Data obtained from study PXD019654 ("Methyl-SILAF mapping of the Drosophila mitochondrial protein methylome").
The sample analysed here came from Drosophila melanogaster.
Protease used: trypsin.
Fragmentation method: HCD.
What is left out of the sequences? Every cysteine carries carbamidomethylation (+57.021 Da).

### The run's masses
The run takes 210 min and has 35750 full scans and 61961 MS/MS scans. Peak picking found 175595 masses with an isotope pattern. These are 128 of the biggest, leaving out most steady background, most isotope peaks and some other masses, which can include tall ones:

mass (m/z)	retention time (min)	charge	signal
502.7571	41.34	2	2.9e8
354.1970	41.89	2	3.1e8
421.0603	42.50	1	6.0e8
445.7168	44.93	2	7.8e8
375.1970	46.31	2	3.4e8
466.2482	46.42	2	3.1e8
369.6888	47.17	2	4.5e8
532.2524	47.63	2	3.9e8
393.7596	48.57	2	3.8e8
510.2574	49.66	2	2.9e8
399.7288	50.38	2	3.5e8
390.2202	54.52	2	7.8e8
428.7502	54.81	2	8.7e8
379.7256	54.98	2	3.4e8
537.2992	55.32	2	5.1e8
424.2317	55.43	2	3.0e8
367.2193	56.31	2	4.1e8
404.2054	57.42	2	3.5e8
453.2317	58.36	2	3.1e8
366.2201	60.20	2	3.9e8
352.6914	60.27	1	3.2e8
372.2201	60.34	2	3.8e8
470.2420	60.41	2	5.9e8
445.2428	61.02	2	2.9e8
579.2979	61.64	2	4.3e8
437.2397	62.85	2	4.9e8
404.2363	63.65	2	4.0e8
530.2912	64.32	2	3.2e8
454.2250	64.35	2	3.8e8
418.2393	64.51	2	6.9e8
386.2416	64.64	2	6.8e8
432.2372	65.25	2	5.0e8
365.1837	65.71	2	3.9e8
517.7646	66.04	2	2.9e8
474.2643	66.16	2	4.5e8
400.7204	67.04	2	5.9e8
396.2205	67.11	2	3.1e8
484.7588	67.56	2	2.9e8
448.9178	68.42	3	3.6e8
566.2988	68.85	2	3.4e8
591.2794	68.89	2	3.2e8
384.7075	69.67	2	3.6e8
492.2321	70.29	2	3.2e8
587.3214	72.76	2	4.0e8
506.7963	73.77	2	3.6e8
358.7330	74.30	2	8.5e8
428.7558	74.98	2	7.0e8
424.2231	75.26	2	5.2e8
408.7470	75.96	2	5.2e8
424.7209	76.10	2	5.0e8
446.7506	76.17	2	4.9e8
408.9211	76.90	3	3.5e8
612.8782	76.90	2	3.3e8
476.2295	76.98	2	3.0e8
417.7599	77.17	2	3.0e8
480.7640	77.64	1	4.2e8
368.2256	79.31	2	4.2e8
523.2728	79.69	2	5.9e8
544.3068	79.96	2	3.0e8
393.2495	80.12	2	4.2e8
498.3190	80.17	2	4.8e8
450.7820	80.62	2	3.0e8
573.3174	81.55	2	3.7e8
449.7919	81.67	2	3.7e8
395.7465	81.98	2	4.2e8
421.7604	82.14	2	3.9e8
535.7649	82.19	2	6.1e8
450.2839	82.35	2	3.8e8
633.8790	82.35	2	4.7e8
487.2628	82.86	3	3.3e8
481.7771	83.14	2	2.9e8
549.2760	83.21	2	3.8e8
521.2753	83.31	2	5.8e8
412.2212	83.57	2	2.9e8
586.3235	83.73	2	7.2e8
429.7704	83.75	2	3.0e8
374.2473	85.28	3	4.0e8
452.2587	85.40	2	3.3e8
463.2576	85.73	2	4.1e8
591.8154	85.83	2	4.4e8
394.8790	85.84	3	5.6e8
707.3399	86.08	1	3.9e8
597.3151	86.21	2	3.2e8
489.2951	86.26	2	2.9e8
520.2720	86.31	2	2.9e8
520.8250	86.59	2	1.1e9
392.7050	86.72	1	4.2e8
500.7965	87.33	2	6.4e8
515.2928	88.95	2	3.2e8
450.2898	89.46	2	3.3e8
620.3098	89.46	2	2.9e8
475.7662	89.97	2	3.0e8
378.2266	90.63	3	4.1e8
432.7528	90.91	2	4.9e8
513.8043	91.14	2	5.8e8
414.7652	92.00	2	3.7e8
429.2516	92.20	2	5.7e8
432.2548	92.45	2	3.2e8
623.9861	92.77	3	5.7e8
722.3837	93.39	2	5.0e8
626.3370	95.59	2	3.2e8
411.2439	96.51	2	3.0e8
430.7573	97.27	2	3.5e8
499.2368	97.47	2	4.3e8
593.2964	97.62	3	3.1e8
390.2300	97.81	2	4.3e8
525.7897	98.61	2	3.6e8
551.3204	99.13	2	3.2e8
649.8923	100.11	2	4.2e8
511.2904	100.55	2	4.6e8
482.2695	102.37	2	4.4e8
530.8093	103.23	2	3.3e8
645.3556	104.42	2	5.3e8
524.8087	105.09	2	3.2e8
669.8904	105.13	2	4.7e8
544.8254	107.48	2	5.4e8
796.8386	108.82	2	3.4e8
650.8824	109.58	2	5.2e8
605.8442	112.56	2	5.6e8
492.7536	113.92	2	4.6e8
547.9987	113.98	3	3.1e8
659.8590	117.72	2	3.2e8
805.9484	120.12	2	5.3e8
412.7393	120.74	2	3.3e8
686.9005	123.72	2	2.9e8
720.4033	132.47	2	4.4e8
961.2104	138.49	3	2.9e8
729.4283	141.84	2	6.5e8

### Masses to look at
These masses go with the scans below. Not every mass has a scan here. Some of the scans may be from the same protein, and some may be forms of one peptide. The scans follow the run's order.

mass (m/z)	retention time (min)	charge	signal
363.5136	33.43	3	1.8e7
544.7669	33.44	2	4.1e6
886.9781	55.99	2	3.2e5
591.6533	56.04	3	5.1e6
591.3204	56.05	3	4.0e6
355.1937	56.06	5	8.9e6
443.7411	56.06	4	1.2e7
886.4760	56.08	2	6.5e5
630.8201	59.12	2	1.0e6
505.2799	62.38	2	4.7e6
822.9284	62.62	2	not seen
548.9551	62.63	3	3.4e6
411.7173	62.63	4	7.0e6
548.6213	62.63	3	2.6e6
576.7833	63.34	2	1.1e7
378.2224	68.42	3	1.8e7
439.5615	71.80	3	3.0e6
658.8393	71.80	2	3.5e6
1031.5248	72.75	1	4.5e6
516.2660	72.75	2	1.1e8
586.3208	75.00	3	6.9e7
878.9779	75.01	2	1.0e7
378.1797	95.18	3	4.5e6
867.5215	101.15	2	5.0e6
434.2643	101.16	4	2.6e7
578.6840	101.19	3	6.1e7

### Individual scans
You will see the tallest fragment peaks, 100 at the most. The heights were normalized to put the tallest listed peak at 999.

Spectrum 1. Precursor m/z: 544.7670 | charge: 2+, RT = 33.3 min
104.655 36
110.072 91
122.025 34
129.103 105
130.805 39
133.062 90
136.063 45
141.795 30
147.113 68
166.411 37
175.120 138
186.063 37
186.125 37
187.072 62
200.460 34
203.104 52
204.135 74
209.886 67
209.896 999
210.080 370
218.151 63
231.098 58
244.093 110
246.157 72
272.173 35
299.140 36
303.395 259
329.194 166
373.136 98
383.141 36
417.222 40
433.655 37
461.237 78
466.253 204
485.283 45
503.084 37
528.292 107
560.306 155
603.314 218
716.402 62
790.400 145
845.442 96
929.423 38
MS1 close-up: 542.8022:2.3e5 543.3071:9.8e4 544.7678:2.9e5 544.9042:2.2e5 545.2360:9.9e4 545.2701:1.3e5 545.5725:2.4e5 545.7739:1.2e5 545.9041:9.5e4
Peptide call: DQELHHGPR - very high
Protein: GM23292p (ND-B17, Q9V3W2)
Peak identities: [(603.314, "y5"), (466.253, "y4"), (329.194, "y3"), (175.120, "y1"), (244.093, "b2"), (373.136, "b3"), (845.442, "y7"), (110.072, "H immonium"), (716.402, "y6"), (272.173, "y2")]

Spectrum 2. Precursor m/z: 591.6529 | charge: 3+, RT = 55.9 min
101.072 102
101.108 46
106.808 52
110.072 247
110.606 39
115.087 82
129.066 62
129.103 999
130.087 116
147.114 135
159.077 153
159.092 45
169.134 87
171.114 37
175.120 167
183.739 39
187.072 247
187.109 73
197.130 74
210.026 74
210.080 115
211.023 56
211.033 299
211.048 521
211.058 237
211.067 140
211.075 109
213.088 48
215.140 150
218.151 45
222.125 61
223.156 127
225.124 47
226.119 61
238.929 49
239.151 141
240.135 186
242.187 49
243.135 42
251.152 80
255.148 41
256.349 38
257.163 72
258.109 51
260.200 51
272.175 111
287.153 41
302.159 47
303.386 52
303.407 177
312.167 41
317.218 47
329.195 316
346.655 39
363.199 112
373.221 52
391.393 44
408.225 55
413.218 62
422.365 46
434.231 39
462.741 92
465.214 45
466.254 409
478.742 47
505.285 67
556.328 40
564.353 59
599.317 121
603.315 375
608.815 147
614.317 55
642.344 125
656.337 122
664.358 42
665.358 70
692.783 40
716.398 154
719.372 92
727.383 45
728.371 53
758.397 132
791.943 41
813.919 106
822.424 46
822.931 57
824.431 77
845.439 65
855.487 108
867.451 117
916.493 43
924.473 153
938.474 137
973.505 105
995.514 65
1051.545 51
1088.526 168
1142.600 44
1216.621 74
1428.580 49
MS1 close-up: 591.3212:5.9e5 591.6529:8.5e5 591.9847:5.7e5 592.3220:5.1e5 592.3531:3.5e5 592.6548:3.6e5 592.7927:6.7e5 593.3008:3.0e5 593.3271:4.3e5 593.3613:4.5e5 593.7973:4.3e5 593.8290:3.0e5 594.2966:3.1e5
Peptide call: KQWLKDQELHHGPR picked at isotope +1 - very high
Protein: GM23292p (ND-B17, Q9V3W2)
Peak identities: [(466.254, "y4"), (603.315, "y5"), (329.195, "y3"), (110.072, "H immonium"), (240.135, "b2-NH3"), (1088.526, "y9"), (175.120, "y1"), (716.398, "y6"), (608.815, "y10++"), (239.151, "b2-H2O"), (758.397, "y12++"), (272.175, "y2"), (813.919, "y13-NH3++"), (973.505, "y8"), (101.072, "Q immonium"), (1216.621, "y10"), (257.163, "b2"), (665.358, "y11++"), (845.439, "y7"), (222.125, "b3++"), (822.931, "y13++ M+1"), (302.159, "y5++"), (478.742, "y8-NH3++"), (822.424, "y13++"), (101.108, "a1"), (159.092, "W immonium"), (255.148, "y2-NH3"), (312.167, "y3-NH3"), (556.328, "b4")]

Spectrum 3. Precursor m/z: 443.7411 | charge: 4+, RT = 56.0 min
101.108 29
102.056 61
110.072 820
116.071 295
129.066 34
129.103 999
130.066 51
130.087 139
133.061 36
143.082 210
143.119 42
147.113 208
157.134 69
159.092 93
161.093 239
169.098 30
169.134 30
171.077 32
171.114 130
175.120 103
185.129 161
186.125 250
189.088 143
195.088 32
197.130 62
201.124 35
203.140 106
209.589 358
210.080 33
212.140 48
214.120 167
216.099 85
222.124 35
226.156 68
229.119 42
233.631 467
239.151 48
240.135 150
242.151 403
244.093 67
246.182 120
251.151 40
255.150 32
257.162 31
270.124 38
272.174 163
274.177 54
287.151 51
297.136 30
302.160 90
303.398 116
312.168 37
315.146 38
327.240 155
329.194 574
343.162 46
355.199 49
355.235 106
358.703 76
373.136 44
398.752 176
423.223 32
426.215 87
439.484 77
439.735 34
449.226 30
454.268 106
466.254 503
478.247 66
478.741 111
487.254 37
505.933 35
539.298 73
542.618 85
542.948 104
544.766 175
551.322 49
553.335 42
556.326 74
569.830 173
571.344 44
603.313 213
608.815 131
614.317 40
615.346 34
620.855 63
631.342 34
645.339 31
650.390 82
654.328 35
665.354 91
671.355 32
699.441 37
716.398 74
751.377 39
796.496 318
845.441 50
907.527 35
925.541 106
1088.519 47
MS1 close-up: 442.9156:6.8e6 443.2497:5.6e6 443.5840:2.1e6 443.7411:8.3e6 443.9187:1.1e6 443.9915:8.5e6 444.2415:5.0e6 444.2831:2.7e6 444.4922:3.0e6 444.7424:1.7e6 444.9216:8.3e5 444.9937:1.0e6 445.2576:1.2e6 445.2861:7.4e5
Against scan 1, the neutral mass is about 683.42 Da heavier. Shared peaks include that scan's y1, y2, y3, y4, y5, y6 and y7.
Peptide call: KQWLKDQELHHGPR - very high
Protein: GM23292p (ND-B17, Q9V3W2)
Peak identities: [(110.072, "H immonium"), (329.194, "y3"), (466.254, "y4"), (233.631, "y4++"), (603.313, "y5"), (544.766, "y9++"), (272.174, "y2"), (240.135, "b2-NH3"), (608.815, "y10++"), (478.741, "y8-NH3++"), (175.120, "y1"), (159.092, "W immonium"), (665.354, "y11++"), (302.160, "y5++"), (426.215, "b3-NH3"), (439.484, "p-NH3++++"), (358.703, "y6++"), (556.326, "b4"), (716.398, "y6"), (539.298, "b4-NH3"), (478.247, "y8-H2O++"), (102.056, "E immonium"), (845.441, "y7"), (239.151, "b2-H2O"), (1088.519, "y9"), (373.136, "internal DQE"), (487.254, "y8++"), (312.168, "y3-NH3"), (505.933, "y12+++"), (222.124, "b3++"), (439.735, "p-NH3++++ M+1"), (423.223, "y7++"), (645.339, "b10-NH3++"), (257.162, "b2"), (449.226, "y4-NH3"), (101.108, "a1")]

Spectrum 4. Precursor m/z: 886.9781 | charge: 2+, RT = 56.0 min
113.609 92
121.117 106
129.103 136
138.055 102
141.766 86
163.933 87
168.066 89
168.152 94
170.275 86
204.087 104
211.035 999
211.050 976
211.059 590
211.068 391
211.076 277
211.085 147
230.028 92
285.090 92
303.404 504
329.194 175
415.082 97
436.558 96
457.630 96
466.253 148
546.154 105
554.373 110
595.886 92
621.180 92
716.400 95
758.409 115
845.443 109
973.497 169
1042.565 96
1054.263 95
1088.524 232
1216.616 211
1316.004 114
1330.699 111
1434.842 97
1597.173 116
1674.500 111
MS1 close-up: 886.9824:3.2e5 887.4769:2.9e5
Peptide call: KQWLKDQELHHGPR picked at isotope +1 - very high
Protein: GM23292p (ND-B17, Q9V3W2)
Peak identities: [(1088.524, "y9"), (1216.616, "y10"), (329.194, "y3"), (973.497, "y8"), (466.253, "y4"), (845.443, "y7"), (716.400, "y6")]

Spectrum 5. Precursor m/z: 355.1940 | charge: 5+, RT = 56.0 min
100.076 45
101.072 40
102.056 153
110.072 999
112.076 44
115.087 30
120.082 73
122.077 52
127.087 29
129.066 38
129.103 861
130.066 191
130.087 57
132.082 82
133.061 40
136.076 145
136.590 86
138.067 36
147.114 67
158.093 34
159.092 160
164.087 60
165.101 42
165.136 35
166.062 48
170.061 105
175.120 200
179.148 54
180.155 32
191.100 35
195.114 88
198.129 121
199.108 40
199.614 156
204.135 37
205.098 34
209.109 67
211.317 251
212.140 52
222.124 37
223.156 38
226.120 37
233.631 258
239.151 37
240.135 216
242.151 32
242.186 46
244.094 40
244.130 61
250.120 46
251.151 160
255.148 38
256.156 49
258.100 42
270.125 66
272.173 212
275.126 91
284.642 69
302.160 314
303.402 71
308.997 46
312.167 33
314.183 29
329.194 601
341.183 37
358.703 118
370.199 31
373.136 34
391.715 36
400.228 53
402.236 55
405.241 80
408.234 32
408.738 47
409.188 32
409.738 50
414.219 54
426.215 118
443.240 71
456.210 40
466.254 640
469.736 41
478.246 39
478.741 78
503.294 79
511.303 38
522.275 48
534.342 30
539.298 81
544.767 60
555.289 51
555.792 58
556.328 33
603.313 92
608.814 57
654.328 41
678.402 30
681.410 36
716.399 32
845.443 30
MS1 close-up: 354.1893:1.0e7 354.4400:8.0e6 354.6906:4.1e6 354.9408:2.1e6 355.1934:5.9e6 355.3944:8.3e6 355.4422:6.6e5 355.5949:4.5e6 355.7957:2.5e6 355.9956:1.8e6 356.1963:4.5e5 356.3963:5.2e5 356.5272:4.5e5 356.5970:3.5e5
Same neutral mass as scan 3, in a different charge state and at about the same time. Shared peaks include scan 3's y4++, y5, y5++, y6, y6++, y7, y9++ and y10++.
Peptide call: KQWLKDQELHHGPR - very high
Protein: GM23292p (ND-B17, Q9V3W2)
Peak identities: [(110.072, "H immonium"), (466.254, "y4"), (329.194, "y3"), (302.160, "y5++"), (233.631, "y4++"), (240.135, "b2-NH3"), (272.173, "y2"), (175.120, "y1"), (159.092, "W immonium"), (251.151, "internal LH"), (102.056, "E immonium"), (426.215, "b3-NH3"), (358.703, "y6++"), (603.313, "y5"), (275.126, "internal HH"), (136.590, "y2++"), (539.298, "b4-NH3"), (478.741, "y8-NH3++"), (443.240, "b3"), (244.130, "internal KD"), (544.767, "y9++"), (608.814, "y10++"), (414.219, "y7-H2O++"), (400.228, "b6++"), (242.186, "internal LK"), (165.101, "y3++"), (101.072, "Q immonium"), (244.094, "internal DQ"), (478.246, "y8-H2O++"), (255.148, "y2-NH3"), (223.156, "internal LH-CO"), (222.124, "b3++"), (239.151, "b2-H2O"), (391.715, "b6-NH3++"), (158.093, "y1-NH3"), (373.136, "internal DQE"), (312.167, "y3-NH3"), (556.328, "b4"), (716.399, "y6"), (845.443, "y7")]

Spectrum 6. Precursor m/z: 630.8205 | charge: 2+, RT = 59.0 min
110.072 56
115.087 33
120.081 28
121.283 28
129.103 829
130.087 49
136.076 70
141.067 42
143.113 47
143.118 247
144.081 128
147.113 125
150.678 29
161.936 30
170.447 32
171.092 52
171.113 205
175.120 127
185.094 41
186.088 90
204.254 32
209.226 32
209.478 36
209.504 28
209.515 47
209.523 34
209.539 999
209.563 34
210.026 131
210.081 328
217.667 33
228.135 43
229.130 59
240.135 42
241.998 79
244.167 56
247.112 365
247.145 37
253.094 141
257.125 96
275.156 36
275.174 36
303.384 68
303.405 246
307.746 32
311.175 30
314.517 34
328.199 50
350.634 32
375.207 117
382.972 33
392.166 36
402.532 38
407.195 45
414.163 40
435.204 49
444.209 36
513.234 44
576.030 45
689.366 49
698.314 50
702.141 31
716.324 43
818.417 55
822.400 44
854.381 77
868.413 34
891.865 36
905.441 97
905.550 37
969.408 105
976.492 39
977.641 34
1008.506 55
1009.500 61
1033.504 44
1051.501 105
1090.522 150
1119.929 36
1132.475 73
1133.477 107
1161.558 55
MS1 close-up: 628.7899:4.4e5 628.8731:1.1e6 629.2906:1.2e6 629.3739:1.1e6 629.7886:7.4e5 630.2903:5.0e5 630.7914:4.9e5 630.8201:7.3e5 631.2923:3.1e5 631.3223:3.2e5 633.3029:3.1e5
Peptide call: VAGGASETGGVKPM - very high
Protein: GM23292p (ND-B17, Q9V3W2)
Peak identities: [(247.112, "y2"), (143.118, "a2"), (171.113, "b2"), (1090.522, "y12"), (375.207, "y3"), (905.441, "y9"), (257.125, "internal AGGA"), (186.088, "internal AGG"), (1161.558, "y13"), (818.417, "y8"), (689.366, "y7"), (1033.504, "y11"), (228.135, "b3"), (976.492, "y10"), (868.413, "b11-H2O")]

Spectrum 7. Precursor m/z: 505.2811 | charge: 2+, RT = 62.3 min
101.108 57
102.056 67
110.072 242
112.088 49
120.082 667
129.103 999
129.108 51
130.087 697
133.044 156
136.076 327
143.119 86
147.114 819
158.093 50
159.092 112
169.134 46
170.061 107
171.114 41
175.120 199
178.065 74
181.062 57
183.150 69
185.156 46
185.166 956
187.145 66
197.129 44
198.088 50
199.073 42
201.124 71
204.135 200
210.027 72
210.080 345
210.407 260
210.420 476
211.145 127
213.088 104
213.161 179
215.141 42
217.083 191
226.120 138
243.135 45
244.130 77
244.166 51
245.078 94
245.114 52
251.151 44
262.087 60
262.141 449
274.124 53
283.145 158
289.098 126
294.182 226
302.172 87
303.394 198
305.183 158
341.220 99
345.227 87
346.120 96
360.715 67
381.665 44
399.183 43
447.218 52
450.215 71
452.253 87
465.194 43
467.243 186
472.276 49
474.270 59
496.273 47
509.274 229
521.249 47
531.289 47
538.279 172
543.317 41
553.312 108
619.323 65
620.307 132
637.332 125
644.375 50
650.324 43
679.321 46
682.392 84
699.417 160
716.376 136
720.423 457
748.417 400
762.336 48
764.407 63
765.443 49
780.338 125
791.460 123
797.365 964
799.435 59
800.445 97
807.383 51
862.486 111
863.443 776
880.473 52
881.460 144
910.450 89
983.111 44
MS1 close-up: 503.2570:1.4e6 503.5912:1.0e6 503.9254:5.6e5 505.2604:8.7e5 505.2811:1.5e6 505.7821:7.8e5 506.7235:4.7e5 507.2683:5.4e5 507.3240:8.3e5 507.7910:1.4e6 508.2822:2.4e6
Peptide call: FYRAPLDK - very high
Protein: GM23292p (ND-B17, Q9V3W2)
Peak identities: [(129.103, "y1-H2O"), (147.114, "y1"), (863.443, "b7"), (130.087, "y1-NH3"), (120.082, "F immonium"), (720.423, "a6"), (262.141, "y2"), (748.417, "b6"), (136.076, "Y immonium"), (467.243, "b3"), (538.279, "b4"), (699.417, "y6"), (283.145, "a2"), (862.486, "y7"), (682.392, "y6-NH3"), (244.130, "y2-H2O"), (450.215, "b3-NH3"), (101.108, "K immonium"), (245.114, "y2-NH3"), (472.276, "y4"), (112.088, "R-NH3 immonium"), (521.249, "b4-NH3"), (496.273, "p-H2O++"), (543.317, "y5")]

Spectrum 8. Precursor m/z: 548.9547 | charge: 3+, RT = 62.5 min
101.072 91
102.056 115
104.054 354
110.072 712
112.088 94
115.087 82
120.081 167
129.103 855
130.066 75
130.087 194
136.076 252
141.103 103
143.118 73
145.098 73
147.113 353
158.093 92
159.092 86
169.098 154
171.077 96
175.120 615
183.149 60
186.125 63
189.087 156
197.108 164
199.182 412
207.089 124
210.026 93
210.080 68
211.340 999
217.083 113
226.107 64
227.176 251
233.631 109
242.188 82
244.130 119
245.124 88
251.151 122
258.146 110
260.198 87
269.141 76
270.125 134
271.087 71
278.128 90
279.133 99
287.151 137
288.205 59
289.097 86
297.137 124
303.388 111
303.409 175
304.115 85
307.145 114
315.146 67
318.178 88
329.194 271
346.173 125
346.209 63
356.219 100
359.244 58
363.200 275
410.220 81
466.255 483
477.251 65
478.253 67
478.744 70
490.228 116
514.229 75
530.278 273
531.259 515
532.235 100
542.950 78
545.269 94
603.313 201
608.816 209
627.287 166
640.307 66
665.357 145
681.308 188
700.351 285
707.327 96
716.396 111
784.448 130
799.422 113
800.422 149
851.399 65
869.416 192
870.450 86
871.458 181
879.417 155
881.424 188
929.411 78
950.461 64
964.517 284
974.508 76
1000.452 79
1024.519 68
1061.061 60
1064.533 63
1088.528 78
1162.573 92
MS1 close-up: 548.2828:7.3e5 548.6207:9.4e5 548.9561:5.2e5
Peptide call: QWLKDQELHHGPR picked at isotope +1 - very high
Protein: GM23292p (ND-B17, Q9V3W2)
Peak identities: [(110.072, "H immonium"), (175.120, "y1"), (466.255, "y4"), (329.194, "y3"), (608.816, "y10++"), (603.313, "y5"), (665.357, "y11++"), (287.151, "a2"), (297.137, "b2-H2O"), (102.056, "E immonium"), (716.396, "y6"), (233.631, "y4++"), (112.088, "R-NH3 immonium"), (158.093, "y1-NH3"), (101.072, "a1"), (159.092, "W immonium"), (410.220, "b3-H2O"), (1088.528, "y9"), (542.950, "p-NH3+++"), (478.744, "y8-NH3++"), (1024.519, "b8-NH3"), (315.146, "b2"), (478.253, "y8-H2O++")]

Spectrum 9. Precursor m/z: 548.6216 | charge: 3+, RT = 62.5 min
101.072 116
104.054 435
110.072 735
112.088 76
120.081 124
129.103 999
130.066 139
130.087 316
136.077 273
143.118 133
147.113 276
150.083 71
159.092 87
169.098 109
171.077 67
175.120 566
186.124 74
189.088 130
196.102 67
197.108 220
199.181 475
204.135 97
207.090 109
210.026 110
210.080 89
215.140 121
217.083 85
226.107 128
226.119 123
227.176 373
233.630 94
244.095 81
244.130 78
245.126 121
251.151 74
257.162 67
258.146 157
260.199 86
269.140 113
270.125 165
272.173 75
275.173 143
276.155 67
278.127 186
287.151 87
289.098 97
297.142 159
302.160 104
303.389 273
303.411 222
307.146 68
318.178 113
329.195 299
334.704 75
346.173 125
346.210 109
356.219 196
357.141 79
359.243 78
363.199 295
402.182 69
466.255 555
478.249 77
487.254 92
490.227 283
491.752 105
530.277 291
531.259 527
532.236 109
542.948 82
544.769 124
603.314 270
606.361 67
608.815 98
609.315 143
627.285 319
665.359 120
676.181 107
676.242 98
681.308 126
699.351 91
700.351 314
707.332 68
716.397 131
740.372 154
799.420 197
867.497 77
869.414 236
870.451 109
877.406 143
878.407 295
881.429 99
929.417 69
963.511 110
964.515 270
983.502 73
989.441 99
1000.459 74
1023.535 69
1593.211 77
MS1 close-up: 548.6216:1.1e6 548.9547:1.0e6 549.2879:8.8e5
Compared with scan 5, this peptide measures about 128.09 Da lighter. The peaks in common include scan 5's y3, y4, y4++, y5, y5++, y6, y9++ and y10++.
Peptide call: QWLKDQELHHGPR - very high
Protein: GM23292p (ND-B17, Q9V3W2)
Peak identities: [(110.072, "H immonium"), (175.120, "y1"), (466.255, "y4"), (329.195, "y3"), (603.314, "y5"), (799.420, "b6"), (609.315, "y10++ M+1"), (716.397, "y6"), (544.769, "y9++"), (665.359, "y11++"), (101.072, "a1"), (302.160, "y5++"), (608.815, "y10++"), (233.630, "y4++"), (487.254, "y8++"), (287.151, "a2"), (159.092, "W immonium"), (542.948, "p-NH3+++"), (478.249, "y8-H2O++"), (112.088, "R-NH3 immonium"), (272.173, "y2"), (1023.535, "b8-H2O")]

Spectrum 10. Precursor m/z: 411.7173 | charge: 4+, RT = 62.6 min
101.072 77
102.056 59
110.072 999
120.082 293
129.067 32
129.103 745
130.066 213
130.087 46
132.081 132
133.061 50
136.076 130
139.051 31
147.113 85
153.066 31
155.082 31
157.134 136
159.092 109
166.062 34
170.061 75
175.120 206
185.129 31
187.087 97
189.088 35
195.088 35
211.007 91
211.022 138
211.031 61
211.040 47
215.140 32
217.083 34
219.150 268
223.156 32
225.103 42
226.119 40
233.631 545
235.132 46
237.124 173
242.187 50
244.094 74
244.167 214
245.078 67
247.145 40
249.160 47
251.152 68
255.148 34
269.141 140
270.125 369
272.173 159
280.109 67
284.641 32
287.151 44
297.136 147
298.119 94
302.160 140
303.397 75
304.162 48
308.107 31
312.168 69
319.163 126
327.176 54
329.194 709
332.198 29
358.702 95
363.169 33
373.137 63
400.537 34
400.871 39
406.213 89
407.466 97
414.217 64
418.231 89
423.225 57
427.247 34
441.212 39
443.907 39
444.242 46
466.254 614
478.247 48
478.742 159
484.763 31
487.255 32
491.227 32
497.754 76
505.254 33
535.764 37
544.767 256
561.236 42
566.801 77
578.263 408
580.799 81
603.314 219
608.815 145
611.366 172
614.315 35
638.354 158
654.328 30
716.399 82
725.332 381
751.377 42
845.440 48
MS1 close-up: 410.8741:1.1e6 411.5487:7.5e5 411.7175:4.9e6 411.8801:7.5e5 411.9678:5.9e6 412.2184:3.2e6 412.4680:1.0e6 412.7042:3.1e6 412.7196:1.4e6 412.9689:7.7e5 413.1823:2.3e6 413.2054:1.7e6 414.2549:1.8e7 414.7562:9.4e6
Same neutral mass as scan 9, at another charge and at about the same time. Shared peaks include that scan's y4, y4++, y5, y5++, y6, y8++, y9++ and y10++.
Peptide call: QWLKDQELHHGPR - very high
Protein: GM23292p (ND-B17, Q9V3W2)
Peak identities: [(110.072, "H immonium"), (329.194, "y3"), (466.254, "y4"), (233.631, "y4++"), (544.767, "y9++"), (603.314, "y5"), (175.120, "y1"), (478.742, "y8-NH3++"), (272.173, "y2"), (297.136, "b2-H2O"), (608.815, "y10++"), (302.160, "y5++"), (159.092, "W immonium"), (358.702, "y6++"), (298.119, "b2-NH3"), (406.213, "y10+++"), (716.399, "y6"), (580.799, "b9-H2O++"), (101.072, "a1"), (244.094, "internal DQ"), (312.168, "y3-NH3"), (251.152, "internal LH"), (414.217, "y7-H2O++"), (373.137, "internal DQE"), (102.056, "E immonium"), (423.225, "y7++"), (327.176, "b5-H2O++"), (242.187, "internal LK"), (478.247, "y8-H2O++"), (845.440, "y7"), (444.242, "y11+++ M+1"), (287.151, "a2"), (443.907, "y11+++"), (535.764, "y9-H2O++"), (195.088, "internal HG"), (255.148, "y2-NH3"), (487.255, "y8++"), (223.156, "internal LH-CO"), (155.082, "internal GP"), (654.328, "b5-NH3")]

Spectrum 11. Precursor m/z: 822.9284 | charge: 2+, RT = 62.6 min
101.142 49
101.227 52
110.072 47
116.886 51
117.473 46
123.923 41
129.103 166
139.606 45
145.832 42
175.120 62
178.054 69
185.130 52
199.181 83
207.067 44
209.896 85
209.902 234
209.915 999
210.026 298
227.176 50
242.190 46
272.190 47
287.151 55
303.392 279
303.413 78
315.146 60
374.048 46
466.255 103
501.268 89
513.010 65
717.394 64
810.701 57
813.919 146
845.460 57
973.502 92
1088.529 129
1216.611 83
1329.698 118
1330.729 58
Peptide call: QWLKDQELHHGPR picked at isotope +1 - very high
Protein: GM23292p (ND-B17, Q9V3W2)
Peak identities: [(813.919, "p-NH3++"), (1088.529, "y9"), (1329.698, "y11"), (466.255, "y4"), (973.502, "y8"), (175.120, "y1"), (315.146, "b2"), (287.151, "a2"), (110.072, "H immonium")]

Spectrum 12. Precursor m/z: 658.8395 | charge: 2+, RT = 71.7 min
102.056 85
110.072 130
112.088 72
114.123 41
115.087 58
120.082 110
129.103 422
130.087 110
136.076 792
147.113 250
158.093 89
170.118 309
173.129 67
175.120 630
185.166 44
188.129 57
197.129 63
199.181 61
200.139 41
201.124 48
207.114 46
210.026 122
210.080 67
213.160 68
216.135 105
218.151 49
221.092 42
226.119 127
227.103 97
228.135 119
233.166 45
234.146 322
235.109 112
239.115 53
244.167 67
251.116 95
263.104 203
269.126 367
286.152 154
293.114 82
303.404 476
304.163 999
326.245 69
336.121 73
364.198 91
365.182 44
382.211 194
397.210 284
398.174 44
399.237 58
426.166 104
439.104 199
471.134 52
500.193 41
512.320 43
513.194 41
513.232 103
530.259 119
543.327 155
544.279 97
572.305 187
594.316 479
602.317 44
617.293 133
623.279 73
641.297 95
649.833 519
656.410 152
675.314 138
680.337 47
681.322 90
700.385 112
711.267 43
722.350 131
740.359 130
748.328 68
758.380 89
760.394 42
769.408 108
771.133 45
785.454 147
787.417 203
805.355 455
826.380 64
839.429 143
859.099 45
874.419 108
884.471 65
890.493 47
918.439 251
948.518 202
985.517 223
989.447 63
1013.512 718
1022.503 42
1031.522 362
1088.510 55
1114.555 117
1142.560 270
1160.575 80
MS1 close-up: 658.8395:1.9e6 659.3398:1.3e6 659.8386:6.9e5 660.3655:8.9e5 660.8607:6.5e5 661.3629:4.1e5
Peptide call: ERLIGMSPEER - very high
Protein: GM23292p (ND-B17, Q9V3W2)
Peak identities: [(304.163, "y2"), (1013.512, "b9"), (175.120, "y1"), (649.833, "p-H2O++"), (594.316, "y10++"), (805.355, "y7"), (269.126, "b2-NH3"), (1031.522, "y9"), (1142.560, "b10"), (918.439, "y8"), (985.517, "a9"), (787.417, "b7"), (382.211, "b3-NH3"), (286.152, "b2"), (617.293, "y5"), (530.259, "y4"), (1114.555, "a10"), (700.385, "b6"), (769.408, "b7-H2O"), (513.232, "y4-NH3"), (227.103, "internal PE"), (158.093, "y1-NH3"), (102.056, "a1"), (112.088, "R-NH3 immonium"), (748.328, "y6"), (884.471, "b8"), (399.237, "b3"), (512.320, "b4")]

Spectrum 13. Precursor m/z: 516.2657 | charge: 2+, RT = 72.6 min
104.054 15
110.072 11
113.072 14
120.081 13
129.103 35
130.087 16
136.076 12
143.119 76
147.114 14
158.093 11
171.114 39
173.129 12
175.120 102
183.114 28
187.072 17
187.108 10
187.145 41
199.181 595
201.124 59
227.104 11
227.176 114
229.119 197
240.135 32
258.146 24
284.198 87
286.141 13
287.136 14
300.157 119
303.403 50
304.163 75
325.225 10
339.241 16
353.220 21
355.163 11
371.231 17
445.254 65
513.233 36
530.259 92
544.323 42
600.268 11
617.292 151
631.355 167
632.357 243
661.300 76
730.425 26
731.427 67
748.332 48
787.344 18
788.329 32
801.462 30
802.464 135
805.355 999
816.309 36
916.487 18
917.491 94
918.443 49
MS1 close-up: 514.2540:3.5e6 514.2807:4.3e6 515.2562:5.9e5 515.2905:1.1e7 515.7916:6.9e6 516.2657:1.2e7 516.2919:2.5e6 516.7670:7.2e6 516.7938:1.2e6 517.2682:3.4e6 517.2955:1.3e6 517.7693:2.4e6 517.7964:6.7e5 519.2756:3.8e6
Compared with scan 12, the neutral mass is about 285.15 Da lighter. Shared peaks include that scan's y1, y2, y4, y5, y6, y7 and y8. Moved by the same mass: scan 12's b4 to 227.176 (b2 here).
Peptide call: LIGMSPEER - very high
Protein: GM23292p (ND-B17, Q9V3W2)
Peak identities: [(805.355, "y7"), (199.181, "a2"), (617.292, "y5"), (227.176, "b2"), (175.120, "y1"), (530.259, "y4"), (284.198, "b3"), (143.119, "internal IG-CO"), (304.163, "y2"), (918.443, "y8"), (748.332, "y6"), (171.114, "internal IG"), (513.233, "y4-NH3"), (788.329, "y7-NH3"), (787.344, "y7-H2O"), (104.054, "M immonium"), (287.136, "y2-NH3"), (227.104, "internal PE"), (158.093, "y1-NH3"), (600.268, "y5-NH3")]
Probable second peptide in the scan: IDAVSVGNVR/2 at m/z 515.29, with b2 229.119, b3 300.157, y4 445.254, y5 544.323, y6 631.355, y7 730.425, y8 801.462, y9 916.487

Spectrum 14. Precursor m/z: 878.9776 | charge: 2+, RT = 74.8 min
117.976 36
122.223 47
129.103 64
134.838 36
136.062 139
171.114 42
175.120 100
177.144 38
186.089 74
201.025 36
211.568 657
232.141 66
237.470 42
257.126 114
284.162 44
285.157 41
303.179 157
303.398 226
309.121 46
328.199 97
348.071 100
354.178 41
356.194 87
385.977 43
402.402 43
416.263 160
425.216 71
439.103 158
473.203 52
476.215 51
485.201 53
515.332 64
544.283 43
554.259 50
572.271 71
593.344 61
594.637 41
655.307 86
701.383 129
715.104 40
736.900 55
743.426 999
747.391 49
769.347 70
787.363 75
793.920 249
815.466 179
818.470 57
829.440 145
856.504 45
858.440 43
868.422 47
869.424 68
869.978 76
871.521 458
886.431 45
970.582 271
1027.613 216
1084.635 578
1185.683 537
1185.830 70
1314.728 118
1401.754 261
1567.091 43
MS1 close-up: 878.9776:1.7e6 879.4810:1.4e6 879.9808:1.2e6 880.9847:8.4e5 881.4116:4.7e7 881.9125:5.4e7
Relative to scan 6, the neutral mass is about 496.31 Da heavier. Recurring here: that scan's b2. Shifted by that mass: scan 6's y2 to 743.426 (y7 here), y3 to 871.521 (y8 here), y7 to 1185.683 (y12 here), y8 to 1314.728 (y13 here), y9 to 1401.754 (y14 here).
Peptide call: VAGGASETGGVKPMVIAGR - very high
Protein: GM23292p (ND-B17, Q9V3W2)
Peak identities: [(743.426, "y7"), (1084.635, "y11"), (1185.683, "y12"), (871.521, "y8"), (970.582, "y9"), (1401.754, "y14"), (793.920, "y17++"), (1027.613, "y10"), (416.263, "y4"), (303.179, "y3"), (829.440, "y18++"), (701.383, "y14++"), (1314.728, "y13"), (257.126, "internal AGGA"), (175.120, "y1"), (328.199, "a5"), (356.194, "b5"), (655.307, "b8-H2O"), (869.978, "p-H2O++"), (787.363, "b10"), (186.089, "internal AGG"), (572.271, "b7"), (425.216, "b6-H2O"), (769.347, "b10-H2O"), (232.141, "y2"), (515.332, "y5"), (593.344, "y12++"), (736.900, "y15++"), (554.259, "b7-H2O"), (868.422, "b11-H2O"), (886.431, "b11"), (858.440, "a11"), (171.114, "b2"), (285.157, "b4")]

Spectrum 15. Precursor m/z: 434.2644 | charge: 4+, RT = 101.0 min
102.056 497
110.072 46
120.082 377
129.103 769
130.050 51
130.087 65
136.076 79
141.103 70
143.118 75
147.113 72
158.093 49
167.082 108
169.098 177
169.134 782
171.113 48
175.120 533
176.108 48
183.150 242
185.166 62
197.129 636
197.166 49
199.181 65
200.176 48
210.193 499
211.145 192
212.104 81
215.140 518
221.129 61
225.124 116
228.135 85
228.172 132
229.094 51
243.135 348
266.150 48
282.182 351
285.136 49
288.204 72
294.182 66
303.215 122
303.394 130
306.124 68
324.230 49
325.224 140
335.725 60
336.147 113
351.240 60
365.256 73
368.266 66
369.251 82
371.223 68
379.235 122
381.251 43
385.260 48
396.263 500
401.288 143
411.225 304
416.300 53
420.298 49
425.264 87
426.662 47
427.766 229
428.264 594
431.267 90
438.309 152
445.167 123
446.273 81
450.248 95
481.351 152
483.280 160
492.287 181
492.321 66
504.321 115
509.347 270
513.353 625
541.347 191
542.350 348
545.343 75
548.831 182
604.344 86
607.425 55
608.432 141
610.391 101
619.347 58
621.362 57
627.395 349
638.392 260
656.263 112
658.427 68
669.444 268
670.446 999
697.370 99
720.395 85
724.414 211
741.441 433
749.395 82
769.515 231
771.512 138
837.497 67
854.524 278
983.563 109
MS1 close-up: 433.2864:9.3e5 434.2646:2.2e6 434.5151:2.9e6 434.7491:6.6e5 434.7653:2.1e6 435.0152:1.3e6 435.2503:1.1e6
Peptide call: KVPALELELNNPIKR - very high
Protein: GM23292p (ND-B17, Q9V3W2)
Peak identities: [(513.353, "y4"), (175.120, "y1"), (396.263, "b4"), (102.056, "E immonium"), (741.441, "y6"), (282.182, "internal PAL"), (627.395, "y5"), (411.225, "internal PALE"), (854.524, "y7"), (509.347, "b5"), (638.392, "b6"), (427.766, "y7++"), (724.414, "y6-NH3"), (211.145, "b2-NH3"), (548.831, "y9++"), (492.287, "y8++"), (483.280, "y8-H2O++"), (481.351, "a5"), (325.224, "b3"), (228.172, "b2"), (303.215, "y2"), (379.235, "b4-NH3"), (983.563, "y8"), (610.391, "a6"), (604.344, "y10-H2O++"), (371.223, "y6++"), (837.497, "y7-NH3"), (368.266, "a4"), (492.321, "b5-NH3"), (621.362, "b6-NH3"), (416.300, "y3"), (158.093, "y1-NH3"), (200.176, "a2"), (381.251, "internal VPAL")]

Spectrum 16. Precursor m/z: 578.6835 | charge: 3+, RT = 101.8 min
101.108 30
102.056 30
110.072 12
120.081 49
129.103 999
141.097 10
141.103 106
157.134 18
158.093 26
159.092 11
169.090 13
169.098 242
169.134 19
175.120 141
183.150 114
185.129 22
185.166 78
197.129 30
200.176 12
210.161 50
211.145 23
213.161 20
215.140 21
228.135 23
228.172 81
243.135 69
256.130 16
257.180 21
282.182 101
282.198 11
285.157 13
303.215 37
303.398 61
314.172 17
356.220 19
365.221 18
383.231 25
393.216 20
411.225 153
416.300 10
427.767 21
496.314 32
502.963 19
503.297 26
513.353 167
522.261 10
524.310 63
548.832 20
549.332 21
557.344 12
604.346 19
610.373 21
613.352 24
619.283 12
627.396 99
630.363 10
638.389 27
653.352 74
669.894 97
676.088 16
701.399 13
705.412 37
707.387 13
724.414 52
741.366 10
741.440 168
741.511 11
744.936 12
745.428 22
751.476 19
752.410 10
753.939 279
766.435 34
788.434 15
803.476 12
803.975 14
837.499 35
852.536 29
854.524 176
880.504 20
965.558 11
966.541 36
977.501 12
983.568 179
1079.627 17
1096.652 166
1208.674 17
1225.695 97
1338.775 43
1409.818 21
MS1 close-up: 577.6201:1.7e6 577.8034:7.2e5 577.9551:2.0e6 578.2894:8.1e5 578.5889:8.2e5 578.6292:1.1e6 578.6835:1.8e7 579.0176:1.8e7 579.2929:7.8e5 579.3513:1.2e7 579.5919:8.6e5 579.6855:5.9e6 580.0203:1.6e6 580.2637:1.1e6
Same neutral mass as scan 15, in a different charge state. Recurring here: that scan's y3, y4, y5, y6, y7, y7++, y8 and y9++.
Peptide call: KVPALELELNNPIKR - very high
Protein: GM23292p (ND-B17, Q9V3W2)
Peak identities: [(753.939, "y13++"), (169.098, "internal PA"), (983.568, "y8"), (854.524, "y7"), (741.440, "y6"), (513.353, "y4"), (1096.652, "y9"), (411.225, "internal PALE"), (175.120, "y1"), (141.103, "internal PA-CO"), (282.182, "internal PAL"), (627.396, "y5"), (1225.695, "y10"), (669.894, "y11++"), (228.172, "b2"), (653.352, "internal PALELE"), (243.135, "internal LE"), (524.310, "internal PALEL"), (724.414, "y6-NH3"), (210.161, "b2-H2O"), (1338.775, "y11"), (705.412, "y12++"), (303.215, "y2"), (966.541, "y8-NH3"), (837.499, "y7-NH3"), (102.056, "E immonium"), (101.108, "a1"), (197.129, "internal VP"), (638.389, "b6"), (503.297, "y13+++ M+1"), (158.093, "y1-NH3"), (613.352, "y10++"), (211.145, "b2-NH3"), (228.135, "internal LN"), (185.129, "internal AL"), (745.428, "y13-NH3++"), (215.140, "internal LE-CO"), (427.767, "y7++"), (549.332, "y9++ M+1"), (610.373, "y5-NH3"), (257.180, "y4++"), (1409.818, "y12"), (548.832, "y9++"), (356.220, "internal LEL"), (751.476, "b7"), (604.346, "y10-H2O++"), (502.963, "y13+++"), (169.134, "internal VP-CO"), (157.134, "internal AL-CO"), (1079.627, "y9-NH3"), (314.172, "internal ALE"), (1208.674, "y10-NH3"), (803.975, "y14++ M+1"), (200.176, "a2"), (803.476, "y14++"), (744.936, "y13-H2O++"), (965.558, "y8-H2O"), (416.300, "y3")]

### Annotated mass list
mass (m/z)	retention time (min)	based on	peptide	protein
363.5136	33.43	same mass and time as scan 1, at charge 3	DQELHHGPR	ND-B17
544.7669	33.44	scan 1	DQELHHGPR	ND-B17
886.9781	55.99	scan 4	KQWLKDQELHHGPR picked at isotope +1	ND-B17
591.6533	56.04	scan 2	KQWLKDQELHHGPR picked at isotope +1	ND-B17
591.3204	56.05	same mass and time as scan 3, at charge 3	KQWLKDQELHHGPR	ND-B17
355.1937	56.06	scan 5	KQWLKDQELHHGPR	ND-B17
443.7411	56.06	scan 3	KQWLKDQELHHGPR	ND-B17
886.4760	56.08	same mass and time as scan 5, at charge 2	KQWLKDQELHHGPR	ND-B17
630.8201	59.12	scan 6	VAGGASETGGVKPM	ND-B17
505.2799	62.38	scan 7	FYRAPLDK	ND-B17
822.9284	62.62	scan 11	QWLKDQELHHGPR picked at isotope +1	ND-B17
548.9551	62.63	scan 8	QWLKDQELHHGPR picked at isotope +1	ND-B17
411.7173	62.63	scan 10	QWLKDQELHHGPR	ND-B17
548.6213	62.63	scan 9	QWLKDQELHHGPR	ND-B17
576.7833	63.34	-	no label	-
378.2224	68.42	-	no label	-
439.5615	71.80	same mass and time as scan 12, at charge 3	ERLIGMSPEER	ND-B17
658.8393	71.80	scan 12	ERLIGMSPEER	ND-B17
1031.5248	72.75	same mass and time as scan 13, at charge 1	LIGMSPEER	ND-B17
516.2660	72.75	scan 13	LIGMSPEER	ND-B17
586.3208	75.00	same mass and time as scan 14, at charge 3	VAGGASETGGVKPMVIAGR	ND-B17
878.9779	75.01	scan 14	VAGGASETGGVKPMVIAGR	ND-B17
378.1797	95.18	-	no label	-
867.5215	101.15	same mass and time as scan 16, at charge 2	KVPALELELNNPIKR	ND-B17
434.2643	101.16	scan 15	KVPALELELNNPIKR	ND-B17
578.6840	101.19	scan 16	KVPALELELNNPIKR	ND-B17

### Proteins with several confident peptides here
- Scans 1, 2, 3, 4, 5, 6, 7, 8, 9, 10, 11, 12, 13, 14, 15 and 16: 9 peptides of GM23292p (ND-B17, Q9V3W2). These scans cover residues 2-20, 26-36 and 40-76 of its 167 residues.